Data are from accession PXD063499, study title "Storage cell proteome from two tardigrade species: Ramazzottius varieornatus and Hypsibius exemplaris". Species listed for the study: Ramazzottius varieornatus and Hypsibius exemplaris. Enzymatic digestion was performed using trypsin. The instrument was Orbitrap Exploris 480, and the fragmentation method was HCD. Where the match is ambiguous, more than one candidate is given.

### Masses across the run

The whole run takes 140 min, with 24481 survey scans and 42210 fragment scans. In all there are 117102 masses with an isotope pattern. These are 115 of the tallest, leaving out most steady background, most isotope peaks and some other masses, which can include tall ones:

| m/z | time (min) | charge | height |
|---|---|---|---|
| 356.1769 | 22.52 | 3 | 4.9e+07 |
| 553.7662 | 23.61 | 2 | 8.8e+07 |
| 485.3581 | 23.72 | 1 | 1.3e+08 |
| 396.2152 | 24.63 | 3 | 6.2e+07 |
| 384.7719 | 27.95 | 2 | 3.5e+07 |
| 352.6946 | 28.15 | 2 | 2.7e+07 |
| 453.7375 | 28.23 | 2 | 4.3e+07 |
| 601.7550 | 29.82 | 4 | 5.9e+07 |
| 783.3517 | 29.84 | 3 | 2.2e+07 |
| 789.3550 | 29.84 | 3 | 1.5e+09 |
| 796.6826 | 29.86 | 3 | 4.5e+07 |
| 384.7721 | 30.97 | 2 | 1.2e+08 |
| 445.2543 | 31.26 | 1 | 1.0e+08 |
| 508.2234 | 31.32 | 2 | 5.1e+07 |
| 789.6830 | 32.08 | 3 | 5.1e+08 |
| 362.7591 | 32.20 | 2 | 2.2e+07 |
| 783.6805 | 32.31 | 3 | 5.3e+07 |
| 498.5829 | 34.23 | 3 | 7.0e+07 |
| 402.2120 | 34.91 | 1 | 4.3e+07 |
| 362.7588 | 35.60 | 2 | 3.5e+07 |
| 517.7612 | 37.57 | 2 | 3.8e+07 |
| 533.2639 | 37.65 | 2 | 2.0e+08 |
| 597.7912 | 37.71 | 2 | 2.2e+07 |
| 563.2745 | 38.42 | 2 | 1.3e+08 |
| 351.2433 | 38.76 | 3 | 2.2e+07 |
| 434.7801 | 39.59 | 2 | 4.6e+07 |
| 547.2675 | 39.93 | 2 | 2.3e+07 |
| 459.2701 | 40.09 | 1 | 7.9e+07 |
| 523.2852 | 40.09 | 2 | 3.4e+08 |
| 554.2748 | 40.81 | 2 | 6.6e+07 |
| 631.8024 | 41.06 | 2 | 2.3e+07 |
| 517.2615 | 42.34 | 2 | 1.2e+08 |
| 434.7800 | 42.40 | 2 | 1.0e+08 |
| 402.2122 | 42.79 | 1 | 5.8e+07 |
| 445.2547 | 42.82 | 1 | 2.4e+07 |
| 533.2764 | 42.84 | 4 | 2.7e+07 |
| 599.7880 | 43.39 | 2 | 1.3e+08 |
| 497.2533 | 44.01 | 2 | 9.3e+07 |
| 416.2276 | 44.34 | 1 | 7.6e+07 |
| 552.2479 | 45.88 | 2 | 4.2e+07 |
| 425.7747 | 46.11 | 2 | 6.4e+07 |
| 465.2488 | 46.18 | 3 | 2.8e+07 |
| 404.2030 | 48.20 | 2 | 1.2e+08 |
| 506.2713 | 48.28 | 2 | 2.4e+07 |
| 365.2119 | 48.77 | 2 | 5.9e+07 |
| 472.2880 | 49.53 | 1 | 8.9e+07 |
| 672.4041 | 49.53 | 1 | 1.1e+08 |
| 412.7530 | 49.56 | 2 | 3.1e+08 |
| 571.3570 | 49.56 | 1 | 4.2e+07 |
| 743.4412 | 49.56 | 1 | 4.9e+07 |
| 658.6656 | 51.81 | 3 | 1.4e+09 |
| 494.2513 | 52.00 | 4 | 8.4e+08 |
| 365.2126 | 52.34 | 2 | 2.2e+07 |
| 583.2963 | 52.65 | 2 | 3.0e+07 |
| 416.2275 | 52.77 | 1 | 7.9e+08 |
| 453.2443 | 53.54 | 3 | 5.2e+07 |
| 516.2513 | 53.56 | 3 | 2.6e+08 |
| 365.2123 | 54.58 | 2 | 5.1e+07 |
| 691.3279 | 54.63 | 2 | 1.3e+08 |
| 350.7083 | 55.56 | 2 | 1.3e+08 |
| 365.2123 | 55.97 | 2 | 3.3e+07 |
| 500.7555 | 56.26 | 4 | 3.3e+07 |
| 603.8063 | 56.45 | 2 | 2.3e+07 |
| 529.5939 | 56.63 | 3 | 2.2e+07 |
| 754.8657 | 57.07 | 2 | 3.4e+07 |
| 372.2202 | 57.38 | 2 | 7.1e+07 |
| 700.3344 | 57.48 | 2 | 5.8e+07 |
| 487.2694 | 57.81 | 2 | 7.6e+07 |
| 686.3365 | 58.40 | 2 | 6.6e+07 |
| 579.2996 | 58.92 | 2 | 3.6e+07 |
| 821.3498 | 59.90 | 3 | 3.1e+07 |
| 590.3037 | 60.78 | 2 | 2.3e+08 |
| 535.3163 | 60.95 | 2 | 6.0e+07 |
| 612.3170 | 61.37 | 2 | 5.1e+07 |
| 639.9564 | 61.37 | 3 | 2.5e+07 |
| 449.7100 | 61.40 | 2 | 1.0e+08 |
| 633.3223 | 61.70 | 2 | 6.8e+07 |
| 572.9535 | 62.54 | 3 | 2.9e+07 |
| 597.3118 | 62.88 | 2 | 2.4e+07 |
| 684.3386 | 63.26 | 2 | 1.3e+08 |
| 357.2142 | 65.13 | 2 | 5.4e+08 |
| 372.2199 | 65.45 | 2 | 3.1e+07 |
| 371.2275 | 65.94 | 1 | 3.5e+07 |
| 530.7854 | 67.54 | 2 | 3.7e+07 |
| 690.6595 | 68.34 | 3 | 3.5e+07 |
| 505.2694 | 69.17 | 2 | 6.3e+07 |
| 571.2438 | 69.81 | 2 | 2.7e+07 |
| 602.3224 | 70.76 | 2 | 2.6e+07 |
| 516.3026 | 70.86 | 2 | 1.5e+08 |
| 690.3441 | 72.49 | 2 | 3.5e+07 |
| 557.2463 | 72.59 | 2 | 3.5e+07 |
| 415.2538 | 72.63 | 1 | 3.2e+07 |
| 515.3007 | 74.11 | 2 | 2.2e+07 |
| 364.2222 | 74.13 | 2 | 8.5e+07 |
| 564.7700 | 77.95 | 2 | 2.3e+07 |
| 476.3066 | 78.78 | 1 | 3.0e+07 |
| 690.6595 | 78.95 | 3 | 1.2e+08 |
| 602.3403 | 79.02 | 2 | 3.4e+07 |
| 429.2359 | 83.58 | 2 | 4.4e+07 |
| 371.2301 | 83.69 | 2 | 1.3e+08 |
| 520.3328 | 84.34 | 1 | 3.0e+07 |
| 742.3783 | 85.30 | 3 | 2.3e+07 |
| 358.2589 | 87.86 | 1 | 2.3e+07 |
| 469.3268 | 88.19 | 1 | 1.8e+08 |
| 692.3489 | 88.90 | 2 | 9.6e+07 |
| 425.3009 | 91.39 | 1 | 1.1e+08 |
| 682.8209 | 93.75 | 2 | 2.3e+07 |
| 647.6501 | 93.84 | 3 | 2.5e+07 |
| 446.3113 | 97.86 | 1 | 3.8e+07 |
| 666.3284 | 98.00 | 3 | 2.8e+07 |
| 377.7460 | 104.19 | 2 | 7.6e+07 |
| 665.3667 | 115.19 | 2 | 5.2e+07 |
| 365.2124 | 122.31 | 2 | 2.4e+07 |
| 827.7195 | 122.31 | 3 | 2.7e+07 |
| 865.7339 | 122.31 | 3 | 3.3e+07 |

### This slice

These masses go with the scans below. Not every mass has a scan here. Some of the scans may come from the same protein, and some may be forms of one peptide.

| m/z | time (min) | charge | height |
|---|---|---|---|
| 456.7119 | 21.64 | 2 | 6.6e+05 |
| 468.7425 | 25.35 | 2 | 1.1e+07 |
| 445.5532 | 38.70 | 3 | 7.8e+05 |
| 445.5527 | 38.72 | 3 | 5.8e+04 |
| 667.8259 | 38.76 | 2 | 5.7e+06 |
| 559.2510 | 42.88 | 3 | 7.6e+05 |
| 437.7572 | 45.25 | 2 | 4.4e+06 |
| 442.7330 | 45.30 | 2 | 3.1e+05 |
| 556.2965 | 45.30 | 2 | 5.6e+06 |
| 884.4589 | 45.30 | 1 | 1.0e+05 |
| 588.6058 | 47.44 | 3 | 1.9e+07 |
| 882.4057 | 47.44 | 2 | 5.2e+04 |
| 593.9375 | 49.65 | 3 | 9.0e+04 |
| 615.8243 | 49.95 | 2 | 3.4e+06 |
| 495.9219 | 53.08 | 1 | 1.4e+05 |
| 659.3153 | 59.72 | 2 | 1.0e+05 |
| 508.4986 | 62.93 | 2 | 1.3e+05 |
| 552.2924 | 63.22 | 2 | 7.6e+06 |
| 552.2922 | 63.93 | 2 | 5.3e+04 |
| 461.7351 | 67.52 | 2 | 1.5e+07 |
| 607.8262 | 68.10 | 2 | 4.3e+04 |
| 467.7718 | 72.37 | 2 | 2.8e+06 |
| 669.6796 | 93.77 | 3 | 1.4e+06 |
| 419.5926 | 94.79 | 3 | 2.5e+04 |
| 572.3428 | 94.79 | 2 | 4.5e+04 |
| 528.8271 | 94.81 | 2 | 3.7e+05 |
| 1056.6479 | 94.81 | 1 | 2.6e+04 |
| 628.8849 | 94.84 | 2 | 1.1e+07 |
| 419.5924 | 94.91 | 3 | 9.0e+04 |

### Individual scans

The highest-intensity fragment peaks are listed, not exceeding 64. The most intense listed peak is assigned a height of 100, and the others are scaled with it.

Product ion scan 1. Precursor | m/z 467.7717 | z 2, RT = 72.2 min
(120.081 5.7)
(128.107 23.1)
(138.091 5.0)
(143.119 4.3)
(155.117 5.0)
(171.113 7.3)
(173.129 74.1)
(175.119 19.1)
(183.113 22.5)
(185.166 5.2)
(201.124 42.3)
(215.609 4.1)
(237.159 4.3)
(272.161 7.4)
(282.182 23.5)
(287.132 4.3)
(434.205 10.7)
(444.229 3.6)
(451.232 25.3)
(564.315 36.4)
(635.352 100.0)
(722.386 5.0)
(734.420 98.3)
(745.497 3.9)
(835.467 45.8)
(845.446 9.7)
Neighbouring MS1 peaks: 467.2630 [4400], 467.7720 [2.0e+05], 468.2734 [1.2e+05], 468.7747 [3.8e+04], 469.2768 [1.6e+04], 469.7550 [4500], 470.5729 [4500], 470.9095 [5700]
Proposed peptides: {"VTVAIFER": "confident, 99%"}
Ions assigned: 120.081 -> immonium F, 143.119 -> int VA-CO, 171.113 -> int VA, 173.129 -> a2, 175.119 -> y1, 183.113 -> b2-H2O, 201.124 -> b2, 272.161 -> int TVA, 282.182 -> b3-H2O, 434.205 -> y3-NH3, 451.232 -> y3, 564.315 -> y4, 635.352 -> y5, 734.420 -> y6, 835.467 -> y7

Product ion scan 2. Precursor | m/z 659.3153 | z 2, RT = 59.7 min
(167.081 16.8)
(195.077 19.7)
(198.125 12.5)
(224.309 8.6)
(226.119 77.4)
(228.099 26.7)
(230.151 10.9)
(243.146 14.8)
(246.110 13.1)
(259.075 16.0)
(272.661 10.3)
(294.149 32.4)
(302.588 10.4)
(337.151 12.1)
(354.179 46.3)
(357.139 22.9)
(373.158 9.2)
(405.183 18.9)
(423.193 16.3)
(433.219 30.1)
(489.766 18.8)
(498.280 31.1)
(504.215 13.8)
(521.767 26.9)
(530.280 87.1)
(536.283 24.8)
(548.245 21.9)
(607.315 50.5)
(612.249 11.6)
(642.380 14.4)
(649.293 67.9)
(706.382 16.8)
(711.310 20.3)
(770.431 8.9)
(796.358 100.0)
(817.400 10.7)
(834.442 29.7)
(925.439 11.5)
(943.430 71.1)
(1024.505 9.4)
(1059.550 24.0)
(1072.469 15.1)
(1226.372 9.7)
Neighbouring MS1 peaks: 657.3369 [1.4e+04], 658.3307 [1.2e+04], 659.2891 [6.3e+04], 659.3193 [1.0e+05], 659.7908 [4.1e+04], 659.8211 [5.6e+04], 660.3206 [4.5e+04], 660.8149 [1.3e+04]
Proposed peptides: {"(-17.03)-QM(+15.99)PQQVALEM(+15.99)K": "confident, 99%"}
Ions assigned: 195.077 -> b2-CH4SO, 230.151 -> y2-CH4SO, 259.075 -> b2, 294.149 -> y2, 354.179 -> int PQQ, 373.158 -> int M(+15.99)PQ, 405.183 -> y3-H2O, 423.193 -> y3, 498.280 -> y9-CH4SO^2+, 521.767 -> y9-NH3^2+, 530.280 -> y9^2+, 536.283 -> y4, 548.245 -> b5-CH4SO, 607.315 -> y5, 612.249 -> b5, 642.380 -> y6-CH4SO, 706.382 -> y6, 711.310 -> b6, 834.442 -> y7, 1059.550 -> y9

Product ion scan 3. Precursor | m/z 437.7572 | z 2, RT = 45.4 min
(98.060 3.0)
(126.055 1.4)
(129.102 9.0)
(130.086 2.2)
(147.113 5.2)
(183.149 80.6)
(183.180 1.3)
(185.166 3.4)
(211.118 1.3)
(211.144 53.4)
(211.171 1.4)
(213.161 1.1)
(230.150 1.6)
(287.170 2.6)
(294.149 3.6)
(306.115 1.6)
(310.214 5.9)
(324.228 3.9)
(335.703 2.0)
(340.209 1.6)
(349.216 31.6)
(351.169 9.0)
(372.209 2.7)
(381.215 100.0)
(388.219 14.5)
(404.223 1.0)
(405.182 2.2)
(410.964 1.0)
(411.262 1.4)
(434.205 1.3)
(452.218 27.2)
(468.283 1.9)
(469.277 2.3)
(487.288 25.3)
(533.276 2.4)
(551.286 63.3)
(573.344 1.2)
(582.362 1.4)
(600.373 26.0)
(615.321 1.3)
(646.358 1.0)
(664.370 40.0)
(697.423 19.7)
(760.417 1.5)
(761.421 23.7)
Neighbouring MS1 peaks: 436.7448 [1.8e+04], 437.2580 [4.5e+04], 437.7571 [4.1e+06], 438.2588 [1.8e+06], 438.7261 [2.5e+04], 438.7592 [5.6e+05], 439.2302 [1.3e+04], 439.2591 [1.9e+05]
Proposed peptides: {"LPIVTGM(+15.99)K": "confident, 99%"}
Ions assigned: 129.102 -> y1-H2O, 130.086 -> y1-NH3, 147.113 -> y1, 183.149 -> a2, 185.166 -> int IV-CO, 211.144 -> b2, 213.161 -> int IV, 230.150 -> y2-CH4SO, 287.170 -> y3-CH4SO, 294.149 -> y2, 306.115 -> int TGM(+15.99), 310.214 -> int PIV, 324.228 -> b3, 349.216 -> y7-CH4SO^2+, 351.169 -> y3, 372.209 -> y7-H2O^2+, 381.215 -> y7^2+, 388.219 -> y4-CH4SO, 405.182 -> int VTGM(+15.99), 411.262 -> int PIVT, 434.205 -> y4-H2O, 452.218 -> y4, 468.283 -> int PIVTG, 487.288 -> y5-CH4SO, 533.276 -> y5-H2O, 551.286 -> y5, 600.373 -> y6-CH4SO, 615.321 -> int PIVTGM(+15.99), 646.358 -> y6-H2O, 664.370 -> y6, 697.423 -> y7-CH4SO, 761.421 -> y7

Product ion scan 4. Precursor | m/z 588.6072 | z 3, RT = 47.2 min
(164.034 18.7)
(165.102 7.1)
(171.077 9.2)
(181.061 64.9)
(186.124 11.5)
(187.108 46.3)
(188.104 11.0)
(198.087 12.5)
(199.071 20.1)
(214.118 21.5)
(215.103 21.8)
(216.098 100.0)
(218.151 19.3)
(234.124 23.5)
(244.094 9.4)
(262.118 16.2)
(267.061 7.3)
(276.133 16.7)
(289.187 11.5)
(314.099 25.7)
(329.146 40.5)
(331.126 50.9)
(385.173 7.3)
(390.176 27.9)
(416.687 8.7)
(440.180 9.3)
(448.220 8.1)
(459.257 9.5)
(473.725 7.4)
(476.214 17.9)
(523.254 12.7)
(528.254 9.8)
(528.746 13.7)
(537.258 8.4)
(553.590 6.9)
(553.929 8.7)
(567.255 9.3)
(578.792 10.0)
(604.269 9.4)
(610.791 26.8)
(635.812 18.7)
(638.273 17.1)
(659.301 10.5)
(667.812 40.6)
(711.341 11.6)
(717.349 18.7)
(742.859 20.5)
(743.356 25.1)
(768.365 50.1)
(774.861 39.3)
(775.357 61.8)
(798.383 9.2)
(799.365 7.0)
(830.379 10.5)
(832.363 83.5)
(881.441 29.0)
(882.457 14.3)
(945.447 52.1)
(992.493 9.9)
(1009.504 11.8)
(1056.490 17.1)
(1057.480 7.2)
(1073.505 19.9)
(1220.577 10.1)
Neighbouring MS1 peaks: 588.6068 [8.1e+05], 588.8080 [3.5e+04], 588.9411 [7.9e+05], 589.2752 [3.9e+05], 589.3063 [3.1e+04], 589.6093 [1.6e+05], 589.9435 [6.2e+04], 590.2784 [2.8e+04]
Proposed peptides: {"SQDVNFQIGHDSM(+15.99)AAK": "confident, 99%"}
Ions assigned: 186.124 -> int VN-CO, 187.108 -> int DV-CO, 188.104 -> a2, 198.087 -> b2-H2O, 199.071 -> b2-NH3, 214.118 -> int VN, 215.103 -> int DV, 216.098 -> b2, 218.151 -> y2, 234.124 -> int NF-CO, 244.094 -> int QD, 262.118 -> int NF, 276.133 -> int FQ, 289.187 -> y3, 314.099 -> b3-NH3, 329.146 -> int DVN, 331.126 -> b3, 390.176 -> int NFQ, 416.687 -> y8^2+, 459.257 -> y5-CH4SO, 476.214 -> int DVNF, 523.254 -> y5, 528.254 -> y10-H2O^2+, 528.746 -> y10-NH3^2+, 537.258 -> y10^2+, 578.792 -> y11-CH4SO^2+, 610.791 -> y11^2+, 635.812 -> y12-CH4SO^2+, 659.301 -> y12-NH3^2+, 667.812 -> y12^2+, 711.341 -> y7-CH4SO, 717.349 -> y13^2+, 742.859 -> y14-CH4SO^2+, 743.356 -> y14-CH4SO^2+ isotope, 768.365 -> y8-CH4SO, 774.861 -> y14^2+, 775.357 -> y14^2+ isotope, 830.379 -> y15-NH3^2+, 832.363 -> y8, 945.447 -> y9, 1009.504 -> y10-CH4SO, 1056.490 -> y10-NH3, 1073.505 -> y10, 1220.577 -> y11

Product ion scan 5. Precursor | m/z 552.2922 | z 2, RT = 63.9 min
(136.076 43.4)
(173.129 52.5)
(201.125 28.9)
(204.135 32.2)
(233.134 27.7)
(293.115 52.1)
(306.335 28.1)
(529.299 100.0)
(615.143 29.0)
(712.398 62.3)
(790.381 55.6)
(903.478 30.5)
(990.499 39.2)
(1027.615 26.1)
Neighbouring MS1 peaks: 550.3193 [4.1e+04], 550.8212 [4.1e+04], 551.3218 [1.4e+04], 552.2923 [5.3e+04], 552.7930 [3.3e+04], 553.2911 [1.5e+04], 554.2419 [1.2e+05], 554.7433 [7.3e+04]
Proposed peptides: {"LSLNM(+15.99)PLDGK": "confident, 99%"}
Ions assigned: 173.129 -> a2, 201.125 -> b2, 204.135 -> y2, 529.299 -> y5, 790.381 -> y7, 990.499 -> y9

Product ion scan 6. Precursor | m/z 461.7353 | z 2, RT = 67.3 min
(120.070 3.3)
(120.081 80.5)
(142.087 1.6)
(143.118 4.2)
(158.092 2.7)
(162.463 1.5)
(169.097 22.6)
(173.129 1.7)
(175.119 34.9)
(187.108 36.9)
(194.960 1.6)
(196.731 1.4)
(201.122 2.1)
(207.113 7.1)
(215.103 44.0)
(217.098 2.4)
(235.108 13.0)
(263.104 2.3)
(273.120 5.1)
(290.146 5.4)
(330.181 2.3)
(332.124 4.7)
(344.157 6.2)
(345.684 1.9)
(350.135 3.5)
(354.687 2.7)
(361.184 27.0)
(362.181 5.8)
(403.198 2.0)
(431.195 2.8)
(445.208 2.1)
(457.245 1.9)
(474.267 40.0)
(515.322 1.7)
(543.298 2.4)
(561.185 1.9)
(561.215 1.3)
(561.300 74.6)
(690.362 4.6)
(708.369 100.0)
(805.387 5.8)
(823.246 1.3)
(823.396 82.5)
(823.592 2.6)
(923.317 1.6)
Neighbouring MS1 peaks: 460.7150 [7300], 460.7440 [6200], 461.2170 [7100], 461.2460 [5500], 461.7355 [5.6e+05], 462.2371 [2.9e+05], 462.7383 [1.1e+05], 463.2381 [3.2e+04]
Proposed peptides: {"VDFSLADR": "confident, 99%"}
Ions assigned: 120.081 -> immonium F, 158.092 -> y1-NH3, 173.129 -> int SL-CO, 175.119 -> y1, 187.108 -> a2, 201.122 -> int SL, 207.113 -> int FS-CO, 215.103 -> b2, 217.098 -> int FS-H2O, 235.108 -> int FS, 263.104 -> int DF, 273.120 -> y2-NH3, 290.146 -> y2, 332.124 -> int DFS-H2O, 344.157 -> b3-H2O, 345.684 -> y6-H2O^2+, 350.135 -> int DFS, 354.687 -> y6^2+, 361.184 -> y3, 403.198 -> y7-H2O^2+, 431.195 -> b4-H2O, 457.245 -> y4-NH3, 474.267 -> y4, 561.300 -> y5, 690.362 -> y6-H2O, 708.369 -> y6, 805.387 -> y7-H2O, 823.396 -> y7

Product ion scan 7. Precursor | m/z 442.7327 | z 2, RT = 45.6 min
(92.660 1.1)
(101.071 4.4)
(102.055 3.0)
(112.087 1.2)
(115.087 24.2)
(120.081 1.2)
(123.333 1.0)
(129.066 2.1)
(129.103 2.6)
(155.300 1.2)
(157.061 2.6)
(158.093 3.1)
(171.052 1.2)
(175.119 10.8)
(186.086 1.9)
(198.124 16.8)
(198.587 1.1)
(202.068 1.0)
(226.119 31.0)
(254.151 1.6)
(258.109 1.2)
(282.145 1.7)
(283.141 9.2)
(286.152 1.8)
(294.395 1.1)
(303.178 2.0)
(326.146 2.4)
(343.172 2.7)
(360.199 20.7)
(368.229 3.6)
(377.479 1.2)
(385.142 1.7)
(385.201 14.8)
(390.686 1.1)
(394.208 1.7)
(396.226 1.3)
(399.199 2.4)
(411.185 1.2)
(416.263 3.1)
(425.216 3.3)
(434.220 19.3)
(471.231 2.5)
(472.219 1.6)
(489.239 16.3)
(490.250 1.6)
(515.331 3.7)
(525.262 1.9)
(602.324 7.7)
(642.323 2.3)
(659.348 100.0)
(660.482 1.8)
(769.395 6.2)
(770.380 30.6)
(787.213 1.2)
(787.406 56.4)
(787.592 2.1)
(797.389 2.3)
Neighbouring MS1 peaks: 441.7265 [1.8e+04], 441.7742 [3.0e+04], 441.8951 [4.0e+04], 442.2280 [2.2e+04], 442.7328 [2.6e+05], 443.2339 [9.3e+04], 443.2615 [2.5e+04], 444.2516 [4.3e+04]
Proposed peptides: {"PQGLEGQR": "confident, 99%"}
Ions assigned: 101.071 -> immonium Q, 102.055 -> immonium E, 112.087 -> immonium R-NH3, 158.093 -> y1-NH3, 175.119 -> y1, 186.086 -> int QG, 198.124 -> a2, 226.119 -> b2, 283.141 -> b3, 286.152 -> y2-NH3, 303.178 -> y2, 343.172 -> y3-NH3, 360.199 -> y3, 368.229 -> a4, 385.201 -> y7-H2O^2+, 394.208 -> y7^2+, 396.226 -> b4, 434.220 -> precursor-NH3^2+, 471.231 -> y4-H2O, 472.219 -> y4-NH3, 489.239 -> y4, 525.262 -> b5, 602.324 -> y5, 642.323 -> y6-NH3, 659.348 -> y6, 769.395 -> y7-H2O, 770.380 -> y7-NH3, 787.406 -> y7

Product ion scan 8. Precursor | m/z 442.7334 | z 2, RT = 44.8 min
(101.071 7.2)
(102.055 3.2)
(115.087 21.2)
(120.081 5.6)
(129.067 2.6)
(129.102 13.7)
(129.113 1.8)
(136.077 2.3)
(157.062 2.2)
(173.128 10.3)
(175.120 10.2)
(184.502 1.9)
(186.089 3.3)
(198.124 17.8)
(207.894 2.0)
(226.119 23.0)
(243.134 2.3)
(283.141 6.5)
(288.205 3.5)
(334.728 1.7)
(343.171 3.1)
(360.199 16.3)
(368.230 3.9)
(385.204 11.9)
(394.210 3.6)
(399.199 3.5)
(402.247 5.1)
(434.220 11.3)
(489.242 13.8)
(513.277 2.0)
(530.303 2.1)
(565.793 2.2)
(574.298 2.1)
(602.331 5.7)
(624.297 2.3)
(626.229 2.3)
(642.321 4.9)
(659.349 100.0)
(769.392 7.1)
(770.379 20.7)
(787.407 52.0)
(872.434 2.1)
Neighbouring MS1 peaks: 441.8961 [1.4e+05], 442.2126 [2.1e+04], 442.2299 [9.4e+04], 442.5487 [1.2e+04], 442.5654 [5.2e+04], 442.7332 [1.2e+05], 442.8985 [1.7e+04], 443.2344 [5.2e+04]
The same precursor as scan 7. The peaks in common include that scan's b3, y1, y3, y4, y5, y6, y7 and y7^2+.
Proposed peptides: {"PQGLEGQR": "confident, 99%"}
Ions assigned: 101.071 -> immonium Q, 102.055 -> immonium E, 129.113 -> immonium R, 175.120 -> y1, 186.089 -> int QG, 198.124 -> a2, 226.119 -> b2, 243.134 -> int LE, 283.141 -> b3, 343.171 -> y3-NH3, 360.199 -> y3, 385.204 -> y7-H2O^2+, 394.210 -> y7^2+, 434.220 -> precursor-NH3^2+, 489.242 -> y4, 602.331 -> y5, 642.321 -> y6-NH3, 659.349 -> y6, 769.392 -> y7-H2O, 770.379 -> y7-NH3, 787.407 -> y7

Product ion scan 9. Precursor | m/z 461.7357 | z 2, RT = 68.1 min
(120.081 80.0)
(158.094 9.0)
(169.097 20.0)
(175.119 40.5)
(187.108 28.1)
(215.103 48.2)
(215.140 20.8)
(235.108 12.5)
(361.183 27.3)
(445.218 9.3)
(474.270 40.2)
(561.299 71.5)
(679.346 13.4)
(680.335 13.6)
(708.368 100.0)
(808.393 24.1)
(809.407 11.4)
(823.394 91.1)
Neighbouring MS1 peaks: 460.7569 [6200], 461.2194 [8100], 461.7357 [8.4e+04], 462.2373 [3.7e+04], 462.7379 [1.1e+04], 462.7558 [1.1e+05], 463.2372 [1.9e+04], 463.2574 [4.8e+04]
Same precursor as scan 6. The peaks in common include that scan's b2, y1, y3, y4, y5, y6 and y7.
Proposed peptides: {"VDFSLADR": "confident, 99%"}
Ions assigned: 120.081 -> immonium F, 158.094 -> y1-NH3, 175.119 -> y1, 187.108 -> a2, 215.103 -> b2, 235.108 -> int FS, 361.183 -> y3, 474.270 -> y4, 561.299 -> y5, 708.368 -> y6, 823.394 -> y7

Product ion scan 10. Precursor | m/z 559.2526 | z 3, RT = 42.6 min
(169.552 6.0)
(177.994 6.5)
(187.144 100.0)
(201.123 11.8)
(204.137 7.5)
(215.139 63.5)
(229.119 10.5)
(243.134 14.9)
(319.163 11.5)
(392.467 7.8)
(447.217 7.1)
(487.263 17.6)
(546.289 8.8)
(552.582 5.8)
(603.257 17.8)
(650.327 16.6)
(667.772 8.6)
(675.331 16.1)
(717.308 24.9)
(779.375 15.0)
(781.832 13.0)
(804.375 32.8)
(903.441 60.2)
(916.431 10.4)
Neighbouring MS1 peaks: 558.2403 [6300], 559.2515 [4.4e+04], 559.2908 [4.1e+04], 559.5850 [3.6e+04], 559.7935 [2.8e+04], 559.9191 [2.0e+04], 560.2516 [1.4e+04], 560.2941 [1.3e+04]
Proposed peptides: {"LEVEC(+57.02)EHEYPNTR": "confident, 99%"}
Ions assigned: 201.123 -> int EV-CO, 215.139 -> a2, 229.119 -> int EV, 243.134 -> b2, 487.263 -> y4, 603.257 -> y9^2+, 650.327 -> y5, 667.772 -> y10^2+, 717.308 -> y11^2+, 779.375 -> y6, 781.832 -> y12^2+, 916.431 -> y7

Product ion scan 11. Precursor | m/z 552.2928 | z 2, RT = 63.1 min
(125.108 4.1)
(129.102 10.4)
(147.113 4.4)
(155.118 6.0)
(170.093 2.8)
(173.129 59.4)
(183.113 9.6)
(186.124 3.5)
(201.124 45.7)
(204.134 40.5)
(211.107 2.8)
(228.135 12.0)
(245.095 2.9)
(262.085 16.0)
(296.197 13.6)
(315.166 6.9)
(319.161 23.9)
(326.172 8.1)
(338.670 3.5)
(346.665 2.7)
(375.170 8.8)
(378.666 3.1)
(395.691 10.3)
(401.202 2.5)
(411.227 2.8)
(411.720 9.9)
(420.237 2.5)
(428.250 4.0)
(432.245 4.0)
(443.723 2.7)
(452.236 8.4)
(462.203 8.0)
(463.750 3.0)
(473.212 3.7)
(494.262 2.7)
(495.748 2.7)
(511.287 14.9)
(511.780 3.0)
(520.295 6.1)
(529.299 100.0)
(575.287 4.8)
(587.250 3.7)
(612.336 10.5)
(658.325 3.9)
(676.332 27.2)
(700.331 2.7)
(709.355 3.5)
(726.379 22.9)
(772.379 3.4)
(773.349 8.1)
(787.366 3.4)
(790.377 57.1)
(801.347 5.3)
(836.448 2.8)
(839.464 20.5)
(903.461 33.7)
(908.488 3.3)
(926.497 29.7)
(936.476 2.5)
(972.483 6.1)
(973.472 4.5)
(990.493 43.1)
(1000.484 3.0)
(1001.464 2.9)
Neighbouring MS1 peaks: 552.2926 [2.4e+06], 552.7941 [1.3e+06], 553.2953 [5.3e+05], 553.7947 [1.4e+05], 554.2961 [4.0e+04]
Same precursor as scan 5. Recurring here: that scan's b2, y2, y5, y7 and y9.
Proposed peptides: {"LSLNM(+15.99)PLDGK": "confident, 99%"}
Ions assigned: 129.102 -> y1-H2O, 147.113 -> y1, 173.129 -> a2, 183.113 -> b2-H2O, 186.124 -> y2-H2O, 201.124 -> b2, 204.134 -> y2, 228.135 -> int LN, 245.095 -> int M(+15.99)P, 262.085 -> int NM(+15.99), 296.197 -> b3-H2O, 315.166 -> int SLN, 319.161 -> y3, 326.172 -> int PLD, 338.670 -> y6^2+, 375.170 -> int LNM(+15.99), 395.691 -> y7^2+, 411.227 -> b4-NH3, 420.237 -> y8-CH4SO^2+, 428.250 -> b4, 432.245 -> y4, 443.723 -> y8-NH3^2+, 452.236 -> y8^2+, 462.203 -> int SLNM(+15.99), 463.750 -> y9-CH4SO^2+, 495.748 -> y9^2+, 511.287 -> y5-H2O, 520.295 -> precursor-CH4SO^2+, 529.299 -> y5, 575.287 -> b5, 612.336 -> y6-CH4SO, 658.325 -> y6-H2O, 676.332 -> y6, 726.379 -> y7-CH4SO, 773.349 -> y7-NH3, 790.377 -> y7, 836.448 -> b8-CH4SO, 839.464 -> y8-CH4SO, 903.461 -> y8, 926.497 -> y9-CH4SO, 972.483 -> y9-H2O, 973.472 -> y9-NH3, 990.493 -> y9

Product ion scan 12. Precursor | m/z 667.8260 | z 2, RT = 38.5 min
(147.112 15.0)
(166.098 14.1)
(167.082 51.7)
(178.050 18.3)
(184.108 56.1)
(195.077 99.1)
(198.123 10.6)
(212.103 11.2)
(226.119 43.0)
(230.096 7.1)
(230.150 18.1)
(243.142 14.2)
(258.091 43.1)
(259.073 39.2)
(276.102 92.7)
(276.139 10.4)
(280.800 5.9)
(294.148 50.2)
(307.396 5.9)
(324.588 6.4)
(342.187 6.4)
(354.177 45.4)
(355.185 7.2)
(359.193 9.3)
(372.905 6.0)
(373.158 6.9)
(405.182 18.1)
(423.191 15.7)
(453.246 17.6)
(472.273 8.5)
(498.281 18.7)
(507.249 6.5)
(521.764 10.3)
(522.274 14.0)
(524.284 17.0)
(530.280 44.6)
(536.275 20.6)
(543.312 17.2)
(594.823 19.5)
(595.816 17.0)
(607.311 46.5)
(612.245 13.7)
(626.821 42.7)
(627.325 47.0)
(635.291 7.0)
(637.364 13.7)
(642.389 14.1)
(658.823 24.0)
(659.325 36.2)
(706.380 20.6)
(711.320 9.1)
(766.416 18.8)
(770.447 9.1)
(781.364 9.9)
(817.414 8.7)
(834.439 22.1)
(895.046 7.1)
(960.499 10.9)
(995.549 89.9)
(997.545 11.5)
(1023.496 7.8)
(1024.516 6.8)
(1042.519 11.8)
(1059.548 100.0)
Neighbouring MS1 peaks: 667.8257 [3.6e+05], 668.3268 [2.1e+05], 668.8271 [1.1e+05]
Against scan 2, the neutral mass is about 17.02 Da heavier. Shared peaks include scan 2's y2, y3, y4, y5, y6, y7, y9 and y9^2+. Shifted by that mass: scan 2's b2 to 276.102.
Proposed peptides: {"QM(+15.99)PQQVALEM(+15.99)K": "confident, 99%"}
Ions assigned: 147.112 -> y1, 198.123 -> int PQ-CO, 212.103 -> b2-CH4SO, 226.119 -> int PQ, 230.150 -> y2-CH4SO, 258.091 -> b2-H2O, 259.073 -> b2-NH3, 276.102 -> b2, 276.139 -> y2-H2O, 294.148 -> y2, 354.177 -> int PQQ, 359.193 -> y3-CH4SO, 373.158 -> b3, 405.182 -> y3-H2O, 423.191 -> y3, 453.246 -> int PQQV, 472.273 -> y4-CH4SO, 498.281 -> y9-CH4SO^2+, 521.764 -> y9-NH3^2+, 524.284 -> int PQQVA, 530.280 -> y9^2+, 536.275 -> y4, 543.312 -> y5-CH4SO, 607.311 -> y5, 612.245 -> b5-NH3, 637.364 -> int PQQVAL, 658.823 -> precursor-H2O^2+, 659.325 -> precursor-H2O^2+ isotope, 706.380 -> y6, 781.364 -> b7-H2O, 817.414 -> y7-NH3, 834.439 -> y7, 995.549 -> y9-CH4SO, 1023.496 -> b9-H2O, 1042.519 -> y9-NH3, 1059.548 -> y9

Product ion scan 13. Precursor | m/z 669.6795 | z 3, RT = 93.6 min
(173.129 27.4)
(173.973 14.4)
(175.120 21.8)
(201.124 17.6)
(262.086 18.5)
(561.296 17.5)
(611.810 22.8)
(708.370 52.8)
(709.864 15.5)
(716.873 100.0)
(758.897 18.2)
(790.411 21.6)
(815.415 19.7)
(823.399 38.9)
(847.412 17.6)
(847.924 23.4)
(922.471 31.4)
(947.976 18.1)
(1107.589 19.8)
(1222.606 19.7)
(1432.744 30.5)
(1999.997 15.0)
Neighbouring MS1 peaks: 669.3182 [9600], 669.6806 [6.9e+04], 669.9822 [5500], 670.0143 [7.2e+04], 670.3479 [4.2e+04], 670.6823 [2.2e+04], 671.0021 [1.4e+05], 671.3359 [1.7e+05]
Against scan 11, the neutral mass is about 903.45 Da heavier. Recurring here: that scan's b2. Shifted by that mass, divided by the ion's charge: that scan's y2 to 1107.589 (y10 here), y3 to 1222.606 (y11 here), y5 to 1432.744 (y13 here), y7^2+ to 847.412 (y15^2+ here).
Proposed peptides: {"LSLNM(+15.99)PLDGKVDFSLADR": "confident, 99%"}
Ions assigned: 173.129 -> a2, 175.120 -> y1, 201.124 -> b2, 262.086 -> int NM(+15.99), 561.296 -> y5, 611.810 -> y11^2+, 708.370 -> y6, 716.873 -> y13^2+, 815.415 -> b15-NH3^2+, 823.399 -> y7, 847.412 -> y15^2+, 922.471 -> y8, 1107.589 -> y10, 1222.606 -> y11, 1432.744 -> y13

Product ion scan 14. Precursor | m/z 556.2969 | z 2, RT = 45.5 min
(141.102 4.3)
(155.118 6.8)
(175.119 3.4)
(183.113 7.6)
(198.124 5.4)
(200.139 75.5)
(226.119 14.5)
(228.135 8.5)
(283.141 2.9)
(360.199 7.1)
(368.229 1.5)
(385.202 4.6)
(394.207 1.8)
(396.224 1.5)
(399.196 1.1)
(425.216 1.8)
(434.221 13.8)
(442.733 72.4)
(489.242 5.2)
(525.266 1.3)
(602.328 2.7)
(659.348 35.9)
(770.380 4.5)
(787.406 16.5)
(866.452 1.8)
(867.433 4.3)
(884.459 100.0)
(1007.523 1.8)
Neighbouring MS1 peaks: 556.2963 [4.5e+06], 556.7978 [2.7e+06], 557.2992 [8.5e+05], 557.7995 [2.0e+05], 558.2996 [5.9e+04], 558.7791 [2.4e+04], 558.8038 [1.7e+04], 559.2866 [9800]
Relative to scan 8, this peptide measures about 227.13 Da heavier. The two peak together, so the shorter may have broken off the longer in the ion source. Recurring here: that scan's y1, y3, y4, y5, y6, y7 and y7^2+.
Proposed peptides: {"NIPQGLEGQR": "confident, 99%"}
Ions assigned: 175.119 -> y1, 198.124 -> int PQ-CO, 200.139 -> a2, 226.119 -> int PQ, 228.135 -> b2, 283.141 -> int PQG, 360.199 -> y3, 385.202 -> y7-H2O^2+, 394.207 -> y7^2+, 396.224 -> int IPQG, 434.221 -> y8-NH3^2+, 442.733 -> y8^2+, 489.242 -> y4, 525.266 -> int PQGLE, 602.328 -> y5, 659.348 -> y6, 770.380 -> y7-NH3, 787.406 -> y7, 866.452 -> y8-H2O, 867.433 -> y8-NH3, 884.459 -> y8

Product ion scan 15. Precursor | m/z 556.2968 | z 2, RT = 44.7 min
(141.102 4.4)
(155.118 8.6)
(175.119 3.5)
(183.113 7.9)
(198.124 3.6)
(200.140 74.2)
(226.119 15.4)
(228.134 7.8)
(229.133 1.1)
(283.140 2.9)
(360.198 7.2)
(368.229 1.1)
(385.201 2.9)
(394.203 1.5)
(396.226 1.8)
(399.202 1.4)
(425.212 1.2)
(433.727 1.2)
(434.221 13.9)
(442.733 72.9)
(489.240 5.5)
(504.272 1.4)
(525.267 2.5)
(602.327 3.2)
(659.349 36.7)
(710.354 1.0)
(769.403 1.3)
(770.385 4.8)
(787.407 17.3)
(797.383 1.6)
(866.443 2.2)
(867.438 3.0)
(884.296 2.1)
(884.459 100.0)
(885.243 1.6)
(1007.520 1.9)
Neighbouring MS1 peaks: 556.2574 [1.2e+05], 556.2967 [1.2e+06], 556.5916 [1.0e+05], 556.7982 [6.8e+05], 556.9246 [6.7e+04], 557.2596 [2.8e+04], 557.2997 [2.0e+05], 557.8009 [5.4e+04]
Same precursor as scan 14. The peaks in common include scan 14's y3, y4, y5, y6, y7, y7^2+, y8 and y8^2+.
Proposed peptides: {"NIPQGLEGQR": "confident, 99%"}
Ions assigned: 175.119 -> y1, 198.124 -> int PQ-CO, 200.140 -> a2, 226.119 -> int PQ, 228.134 -> b2, 283.140 -> int PQG, 360.198 -> y3, 385.201 -> y7-H2O^2+, 394.203 -> y7^2+, 396.226 -> int IPQG, 433.727 -> y8-H2O^2+, 434.221 -> y8-NH3^2+, 442.733 -> y8^2+, 489.240 -> y4, 525.267 -> int PQGLE, 602.327 -> y5, 659.349 -> y6, 769.403 -> y7-H2O, 770.385 -> y7-NH3, 787.407 -> y7, 866.443 -> y8-H2O, 867.438 -> y8-NH3, 884.459 -> y8

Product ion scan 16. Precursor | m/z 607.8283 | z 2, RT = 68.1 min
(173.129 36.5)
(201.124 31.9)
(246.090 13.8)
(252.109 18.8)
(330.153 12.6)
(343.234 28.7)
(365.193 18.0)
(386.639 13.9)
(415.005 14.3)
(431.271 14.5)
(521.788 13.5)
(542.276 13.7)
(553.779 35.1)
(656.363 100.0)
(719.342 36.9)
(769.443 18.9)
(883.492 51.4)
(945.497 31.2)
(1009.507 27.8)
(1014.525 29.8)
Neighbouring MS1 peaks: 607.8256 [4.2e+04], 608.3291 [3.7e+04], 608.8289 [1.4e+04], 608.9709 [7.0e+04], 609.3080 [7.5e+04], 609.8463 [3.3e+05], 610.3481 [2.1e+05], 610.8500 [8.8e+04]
Proposed peptides: {"VTMNLPESPVK": "confident, 99%"}
Ions assigned: 173.129 -> a2, 201.124 -> b2, 246.090 -> int MN, 343.234 -> y3, 542.276 -> y5-NH3, 656.363 -> y6, 769.443 -> y7, 883.492 -> y8, 1014.525 -> y9

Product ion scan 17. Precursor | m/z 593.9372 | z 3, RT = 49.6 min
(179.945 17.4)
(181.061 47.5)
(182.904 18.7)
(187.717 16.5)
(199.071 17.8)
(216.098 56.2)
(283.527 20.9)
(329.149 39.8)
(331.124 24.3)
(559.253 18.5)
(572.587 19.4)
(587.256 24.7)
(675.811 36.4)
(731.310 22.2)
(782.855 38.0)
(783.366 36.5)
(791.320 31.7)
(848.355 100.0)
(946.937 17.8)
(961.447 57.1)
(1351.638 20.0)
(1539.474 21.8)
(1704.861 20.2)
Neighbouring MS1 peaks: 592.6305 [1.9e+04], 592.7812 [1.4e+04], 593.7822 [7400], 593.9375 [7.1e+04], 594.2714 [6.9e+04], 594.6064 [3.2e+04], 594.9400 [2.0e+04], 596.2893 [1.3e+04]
Proposed peptides: {"SQDVNFQIGHDSM(+31.99)AAK": "unlikely, 35%"}
Ions assigned: 199.071 -> b2-NH3, 216.098 -> b2, 331.124 -> b3, 675.811 -> y12^2+, 782.855 -> y14^2+, 791.320 -> y7, 848.355 -> y8, 961.447 -> y9

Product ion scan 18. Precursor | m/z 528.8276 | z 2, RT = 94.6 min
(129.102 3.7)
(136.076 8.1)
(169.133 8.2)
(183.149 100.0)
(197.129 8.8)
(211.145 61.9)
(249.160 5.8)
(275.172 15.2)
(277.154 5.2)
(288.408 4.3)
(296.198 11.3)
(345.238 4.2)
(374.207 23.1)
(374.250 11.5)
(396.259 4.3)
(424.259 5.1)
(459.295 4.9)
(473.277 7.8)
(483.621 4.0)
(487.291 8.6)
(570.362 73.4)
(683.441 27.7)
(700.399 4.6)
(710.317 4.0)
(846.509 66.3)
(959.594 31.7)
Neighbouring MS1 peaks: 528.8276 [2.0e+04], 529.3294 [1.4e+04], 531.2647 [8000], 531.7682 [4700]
Proposed peptides: {"PLYLPVVGAK": "confident, 99%"}
Ions assigned: 129.102 -> y1-H2O, 136.076 -> immonium Y, 169.133 -> int PV-CO, 183.149 -> a2, 197.129 -> int PV, 211.145 -> b2, 249.160 -> int LY-CO, 275.172 -> y3, 277.154 -> int LY, 296.198 -> int PVV, 374.207 -> b3, 424.259 -> int PVVGA, 459.295 -> a4, 473.277 -> int YLPV, 487.291 -> b4, 570.362 -> y6, 683.441 -> y7, 846.509 -> y8, 959.594 -> y9

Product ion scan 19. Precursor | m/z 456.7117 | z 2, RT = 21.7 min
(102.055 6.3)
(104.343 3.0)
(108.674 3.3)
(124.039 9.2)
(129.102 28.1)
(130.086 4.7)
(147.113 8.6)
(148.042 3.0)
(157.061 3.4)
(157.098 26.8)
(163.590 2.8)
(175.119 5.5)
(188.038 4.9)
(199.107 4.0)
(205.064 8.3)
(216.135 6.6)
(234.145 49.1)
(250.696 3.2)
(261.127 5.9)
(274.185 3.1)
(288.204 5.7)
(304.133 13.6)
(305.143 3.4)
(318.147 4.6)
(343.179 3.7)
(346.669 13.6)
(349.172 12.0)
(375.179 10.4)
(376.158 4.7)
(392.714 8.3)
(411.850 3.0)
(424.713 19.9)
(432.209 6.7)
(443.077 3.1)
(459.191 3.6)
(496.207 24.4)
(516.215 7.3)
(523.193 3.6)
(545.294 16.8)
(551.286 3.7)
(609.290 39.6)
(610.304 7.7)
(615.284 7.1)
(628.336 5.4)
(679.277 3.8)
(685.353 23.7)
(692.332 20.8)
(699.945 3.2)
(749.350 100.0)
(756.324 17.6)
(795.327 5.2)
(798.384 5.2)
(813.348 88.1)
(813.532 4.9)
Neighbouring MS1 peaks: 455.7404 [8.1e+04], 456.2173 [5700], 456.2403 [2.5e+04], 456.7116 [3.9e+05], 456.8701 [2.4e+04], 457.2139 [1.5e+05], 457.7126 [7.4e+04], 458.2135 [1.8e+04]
Proposed peptides: {"VGM(+15.99)LM(+15.99)DSK": "confident, 99%"}
Ions assigned: 129.102 -> a2, 130.086 -> y1-NH3, 147.113 -> y1, 157.098 -> b2, 205.064 -> int GM(+15.99), 216.135 -> y2-H2O, 234.145 -> y2, 261.127 -> int M(+15.99)L, 304.133 -> b3, 318.147 -> int GM(+15.99)L, 349.172 -> y3, 424.713 -> precursor-CH4SO^2+, 432.209 -> y4-CH4SO, 496.207 -> y4, 523.193 -> int M(+15.99)LM(+15.99)D, 545.294 -> y5-CH4SO, 609.290 -> y5, 615.284 -> b6-CH4SO, 679.277 -> b6, 692.332 -> y6-CH4SO, 749.350 -> y7-CH4SO, 756.324 -> y6, 795.327 -> y7-H2O, 813.348 -> y7

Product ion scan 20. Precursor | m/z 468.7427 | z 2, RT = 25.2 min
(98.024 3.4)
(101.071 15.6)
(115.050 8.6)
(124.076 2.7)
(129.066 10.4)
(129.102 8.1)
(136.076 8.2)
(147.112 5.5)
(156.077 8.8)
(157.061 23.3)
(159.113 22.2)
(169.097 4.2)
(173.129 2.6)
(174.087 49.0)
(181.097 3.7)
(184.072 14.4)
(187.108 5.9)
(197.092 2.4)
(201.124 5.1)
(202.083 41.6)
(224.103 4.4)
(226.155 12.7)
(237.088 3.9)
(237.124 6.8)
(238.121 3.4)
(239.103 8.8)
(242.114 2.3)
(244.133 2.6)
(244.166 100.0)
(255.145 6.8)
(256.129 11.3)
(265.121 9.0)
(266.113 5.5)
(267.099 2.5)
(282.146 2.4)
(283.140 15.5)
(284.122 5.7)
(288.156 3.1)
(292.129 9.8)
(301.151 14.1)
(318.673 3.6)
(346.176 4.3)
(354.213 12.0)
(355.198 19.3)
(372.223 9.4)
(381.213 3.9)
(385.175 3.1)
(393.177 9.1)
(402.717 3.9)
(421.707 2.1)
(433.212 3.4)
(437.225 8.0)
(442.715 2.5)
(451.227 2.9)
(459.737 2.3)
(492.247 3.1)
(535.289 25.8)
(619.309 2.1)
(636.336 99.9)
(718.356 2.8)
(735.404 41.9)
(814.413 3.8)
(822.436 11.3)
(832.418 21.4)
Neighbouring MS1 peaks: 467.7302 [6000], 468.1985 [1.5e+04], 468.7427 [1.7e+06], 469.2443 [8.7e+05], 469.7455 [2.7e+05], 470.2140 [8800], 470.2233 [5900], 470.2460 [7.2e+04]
Proposed peptides: {"NSVTYQPK": "confident, 99%"}
Ions assigned: 101.071 -> immonium Q, 129.102 -> y1-H2O, 136.076 -> immonium Y, 147.112 -> y1, 159.113 -> int SV-CO, 169.097 -> int SV-H2O, 173.129 -> int VT-CO, 174.087 -> a2, 184.072 -> b2-H2O, 187.108 -> int SV, 201.124 -> int VT, 202.083 -> b2, 226.155 -> y2-H2O, 244.166 -> y2, 283.140 -> b3-H2O, 284.122 -> b3-NH3, 288.156 -> int SVT, 292.129 -> int YQ, 301.151 -> b3, 318.673 -> y5^2+, 354.213 -> y3-H2O, 355.198 -> y3-NH3, 372.223 -> y3, 385.175 -> b4-NH3, 393.177 -> int TYQ, 402.717 -> y7-H2O^2+, 459.737 -> precursor-H2O^2+, 492.247 -> int VTYQ, 535.289 -> y4, 619.309 -> y5-NH3, 636.336 -> y5, 735.404 -> y6, 822.436 -> y7

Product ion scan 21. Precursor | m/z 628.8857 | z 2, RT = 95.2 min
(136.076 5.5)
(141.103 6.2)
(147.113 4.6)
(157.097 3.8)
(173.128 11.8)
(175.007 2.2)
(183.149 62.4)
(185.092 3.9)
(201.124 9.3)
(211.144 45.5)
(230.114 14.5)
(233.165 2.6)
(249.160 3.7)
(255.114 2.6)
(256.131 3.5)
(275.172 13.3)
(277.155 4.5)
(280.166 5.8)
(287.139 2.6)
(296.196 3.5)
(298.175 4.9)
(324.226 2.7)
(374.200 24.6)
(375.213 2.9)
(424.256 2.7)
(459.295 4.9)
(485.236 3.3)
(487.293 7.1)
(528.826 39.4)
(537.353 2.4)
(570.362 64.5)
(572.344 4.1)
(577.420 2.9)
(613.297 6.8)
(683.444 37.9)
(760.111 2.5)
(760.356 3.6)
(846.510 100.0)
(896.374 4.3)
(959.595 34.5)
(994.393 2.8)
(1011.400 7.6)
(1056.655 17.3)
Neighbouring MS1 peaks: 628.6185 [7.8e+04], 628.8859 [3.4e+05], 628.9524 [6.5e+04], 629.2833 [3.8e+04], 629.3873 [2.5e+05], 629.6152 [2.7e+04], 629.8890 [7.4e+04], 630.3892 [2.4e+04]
Against scan 18, this peptide measures about 200.12 Da heavier. The peaks in common include scan 18's y3, y6, y7, y8 and y9.
Proposed peptides: {"LSPLYLPVVGAK": "confident, 99%"}
Ions assigned: 136.076 -> immonium Y, 147.113 -> y1, 157.097 -> int VG, 173.128 -> a2, 183.149 -> int PL-CO, 185.092 -> int SP, 201.124 -> b2, 211.144 -> int PL, 249.160 -> int LY-CO, 275.172 -> y3, 277.155 -> int LY, 280.166 -> b3-H2O, 296.196 -> int PVV, 298.175 -> b3, 424.256 -> int PVVGA, 487.293 -> int PLYL, 528.826 -> y10^2+, 570.362 -> y6, 572.344 -> y11^2+, 683.444 -> y7, 846.510 -> y8, 959.595 -> y9, 1056.655 -> y10

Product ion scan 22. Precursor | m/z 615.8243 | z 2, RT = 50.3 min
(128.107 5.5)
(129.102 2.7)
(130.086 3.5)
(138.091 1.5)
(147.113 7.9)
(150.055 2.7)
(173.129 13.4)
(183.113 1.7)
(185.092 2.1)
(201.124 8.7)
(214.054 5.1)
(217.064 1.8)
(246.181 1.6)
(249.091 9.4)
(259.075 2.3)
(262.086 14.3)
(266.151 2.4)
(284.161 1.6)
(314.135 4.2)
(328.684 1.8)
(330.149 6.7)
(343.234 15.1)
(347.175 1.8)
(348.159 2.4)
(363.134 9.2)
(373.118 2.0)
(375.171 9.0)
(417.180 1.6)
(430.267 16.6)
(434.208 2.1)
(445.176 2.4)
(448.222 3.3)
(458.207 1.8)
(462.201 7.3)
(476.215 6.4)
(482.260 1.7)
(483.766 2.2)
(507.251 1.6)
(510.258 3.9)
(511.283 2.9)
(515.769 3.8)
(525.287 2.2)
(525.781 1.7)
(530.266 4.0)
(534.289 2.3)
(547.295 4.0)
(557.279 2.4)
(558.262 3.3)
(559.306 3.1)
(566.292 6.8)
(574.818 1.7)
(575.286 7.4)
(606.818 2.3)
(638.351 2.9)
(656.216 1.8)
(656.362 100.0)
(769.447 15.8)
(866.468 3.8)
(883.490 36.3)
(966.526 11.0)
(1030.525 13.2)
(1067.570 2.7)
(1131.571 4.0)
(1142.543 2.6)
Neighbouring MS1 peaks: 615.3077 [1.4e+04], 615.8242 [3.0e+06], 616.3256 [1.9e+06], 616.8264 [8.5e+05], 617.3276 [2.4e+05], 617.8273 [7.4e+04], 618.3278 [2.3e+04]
Against scan 16, the neutral mass is about 15.99 Da heavier. The peaks in common include that scan's b2, y3, y6, y7 and y8. Shifted by that mass: that scan's y9 to 1030.525.
Proposed peptides: {"VTM(+15.99)NLPESPVK": "confident, 99%"}
Ions assigned: 129.102 -> y1-H2O, 130.086 -> y1-NH3, 147.113 -> y1, 173.129 -> a2, 183.113 -> b2-H2O, 185.092 -> int SP, 201.124 -> b2, 246.181 -> y2, 249.091 -> int TM(+15.99), 262.086 -> int M(+15.99)N, 284.161 -> b3-CH4SO, 314.135 -> int PES, 328.684 -> y6^2+, 330.149 -> b3-H2O, 343.234 -> y3, 348.159 -> b3, 363.134 -> int TM(+15.99)N, 375.171 -> int M(+15.99)NL, 430.267 -> y4, 434.208 -> a4, 445.176 -> b4-NH3, 462.201 -> b4, 476.215 -> int TM(+15.99)NL, 483.766 -> y9-CH4SO^2+, 507.251 -> y9-NH3^2+, 510.258 -> int PESPV, 515.769 -> y9^2+, 534.289 -> y10-CH4SO^2+, 547.295 -> a5, 557.279 -> b5-H2O, 558.262 -> b5-NH3, 559.306 -> y5, 566.292 -> y10^2+, 575.286 -> b5, 606.818 -> precursor-H2O^2+, 638.351 -> y6-H2O, 656.362 -> y6, 769.447 -> y7, 866.468 -> y8-NH3, 883.490 -> y8, 966.526 -> y9-CH4SO, 1030.525 -> y9, 1067.570 -> y10-CH4SO, 1131.571 -> y10

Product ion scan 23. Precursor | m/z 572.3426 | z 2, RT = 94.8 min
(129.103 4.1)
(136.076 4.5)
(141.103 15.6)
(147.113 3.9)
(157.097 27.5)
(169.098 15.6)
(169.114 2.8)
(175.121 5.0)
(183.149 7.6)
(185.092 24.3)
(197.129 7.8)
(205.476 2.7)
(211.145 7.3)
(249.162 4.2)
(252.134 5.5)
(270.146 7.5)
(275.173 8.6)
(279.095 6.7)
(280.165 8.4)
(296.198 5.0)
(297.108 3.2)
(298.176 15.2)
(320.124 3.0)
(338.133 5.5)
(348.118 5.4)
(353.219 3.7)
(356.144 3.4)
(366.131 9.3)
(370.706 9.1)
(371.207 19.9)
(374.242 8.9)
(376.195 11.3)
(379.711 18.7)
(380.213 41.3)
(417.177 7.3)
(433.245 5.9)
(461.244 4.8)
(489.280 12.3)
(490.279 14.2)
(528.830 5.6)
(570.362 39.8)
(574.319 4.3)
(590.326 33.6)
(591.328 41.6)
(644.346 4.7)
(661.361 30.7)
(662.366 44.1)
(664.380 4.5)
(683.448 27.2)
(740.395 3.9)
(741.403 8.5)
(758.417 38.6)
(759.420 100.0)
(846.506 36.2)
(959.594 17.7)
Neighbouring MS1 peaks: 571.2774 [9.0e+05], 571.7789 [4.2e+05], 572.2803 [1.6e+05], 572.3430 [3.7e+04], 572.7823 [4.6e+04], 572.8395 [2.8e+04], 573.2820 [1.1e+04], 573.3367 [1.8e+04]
Relative to scan 18, this peptide measures about 87.03 Da heavier. The two peak together, so the shorter may have broken off the longer in the ion source. Shared peaks include that scan's y3, y6, y7, y8 and y9. Shifted by that mass: scan 18's b2 to 298.176 (b3 here), b3 to 461.244 (b4 here), b4 to 574.319 (b5 here).
Proposed peptides: {"SPLYLPVVGAK": "confident, 99%"}
Ions assigned: 129.103 -> y1-H2O, 136.076 -> immonium Y, 147.113 -> y1, 157.097 -> a2, 185.092 -> b2, 275.173 -> y3, 280.165 -> b3-H2O, 296.198 -> int PVV, 298.176 -> b3, 353.219 -> int PVVG, 374.242 -> y4, 433.245 -> a4, 461.244 -> b4, 528.830 -> y10^2+, 570.362 -> y6, 574.319 -> b5, 683.448 -> y7, 846.506 -> y8, 959.594 -> y9

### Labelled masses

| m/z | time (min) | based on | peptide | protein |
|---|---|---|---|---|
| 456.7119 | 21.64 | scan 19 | VGM(+15.99)LM(+15.99)DSK | Vitellogenin-6 (A0A1W0X3L9) |
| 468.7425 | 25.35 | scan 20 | NSVTYQPK | Vitellogenin-6 (A0A1W0X3L9) |
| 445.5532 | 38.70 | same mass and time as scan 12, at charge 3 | QM(+15.99)PQQVALEM(+15.99)K | Vitellogenin-6 (A0A1W0X3L9) |
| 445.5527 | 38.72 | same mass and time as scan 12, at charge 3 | QM(+15.99)PQQVALEM(+15.99)K | Vitellogenin-6 (A0A1W0X3L9) |
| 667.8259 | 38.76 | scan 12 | QM(+15.99)PQQVALEM(+15.99)K | Vitellogenin-6 (A0A1W0X3L9) |
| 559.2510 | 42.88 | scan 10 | LEVEC(+57.02)EHEYPNTR | Vitellogenin-6 (A0A1W0X3L9) |
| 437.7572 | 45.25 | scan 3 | LPIVTGM(+15.99)K | Vitellogenin-6 (A0A1W0X3L9) |
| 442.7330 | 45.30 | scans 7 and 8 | PQGLEGQR | Vitellogenin-6 (A0A1W0X3L9) |
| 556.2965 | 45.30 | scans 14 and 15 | NIPQGLEGQR | Vitellogenin-6 (A0A1W0X3L9) |
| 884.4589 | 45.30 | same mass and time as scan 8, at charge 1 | PQGLEGQR | Vitellogenin-6 (A0A1W0X3L9) |
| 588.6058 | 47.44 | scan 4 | SQDVNFQIGHDSM(+15.99)AAK | Vitellogenin-6 (A0A1W0X3L9) |
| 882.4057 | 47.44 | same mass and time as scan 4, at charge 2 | SQDVNFQIGHDSM(+15.99)AAK | Vitellogenin-6 (A0A1W0X3L9) |
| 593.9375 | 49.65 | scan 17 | SQDVNFQIGHDSM(+31.99)AAK (only a guess) | Vitellogenin-6 (A0A1W0X3L9), if the peptide is right |
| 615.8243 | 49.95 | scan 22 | VTM(+15.99)NLPESPVK | Vitellogenin-6 (A0A1W0X3L9) |
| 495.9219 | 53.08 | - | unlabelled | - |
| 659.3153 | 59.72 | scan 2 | (-17.03)-QM(+15.99)PQQVALEM(+15.99)K | Vitellogenin-6 (A0A1W0X3L9) |
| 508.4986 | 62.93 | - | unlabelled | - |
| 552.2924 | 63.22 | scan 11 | LSLNM(+15.99)PLDGK | Vitellogenin-6 (A0A1W0X3L9) |
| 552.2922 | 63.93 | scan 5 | LSLNM(+15.99)PLDGK | Vitellogenin-6 (A0A1W0X3L9) |
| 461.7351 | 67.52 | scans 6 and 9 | VDFSLADR | Vitellogenin-6 (A0A1W0X3L9) |
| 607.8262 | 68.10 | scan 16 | VTMNLPESPVK | Vitellogenin-6 (A0A1W0X3L9) |
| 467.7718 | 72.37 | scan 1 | VTVAIFER | Vitellogenin-6 (A0A1W0X3L9) |
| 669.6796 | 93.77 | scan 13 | LSLNM(+15.99)PLDGKVDFSLADR | Vitellogenin-6 (A0A1W0X3L9) |
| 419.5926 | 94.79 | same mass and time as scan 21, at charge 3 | LSPLYLPVVGAK | Vitellogenin-6 (A0A1W0X3L9) |
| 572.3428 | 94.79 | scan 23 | SPLYLPVVGAK | Vitellogenin-6 (A0A1W0X3L9) |
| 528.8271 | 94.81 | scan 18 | PLYLPVVGAK | Vitellogenin-6 (A0A1W0X3L9) |
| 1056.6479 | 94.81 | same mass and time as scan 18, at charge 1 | PLYLPVVGAK | Vitellogenin-6 (A0A1W0X3L9) |
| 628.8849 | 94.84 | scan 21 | LSPLYLPVVGAK | Vitellogenin-6 (A0A1W0X3L9) |
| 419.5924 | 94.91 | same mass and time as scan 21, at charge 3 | LSPLYLPVVGAK | Vitellogenin-6 (A0A1W0X3L9) |

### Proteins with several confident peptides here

- Scans 1, 2, 3, 4, 5, 6, 7, 8, 9, 10, 11, 12, 13, 14, 15, 16, 18, 19, 20, 21, 22 and 23: 16 peptides of Vitellogenin-6 (BV898_04117, A0A1W0X3L9). These scans cover residues 982-989, 1006-1013, 1033-1043, 1073-1090, 1094-1104, 1122-1139, 1214-1254 and 1270-1277 of its 1824 residues. Scan 17 may belong here too.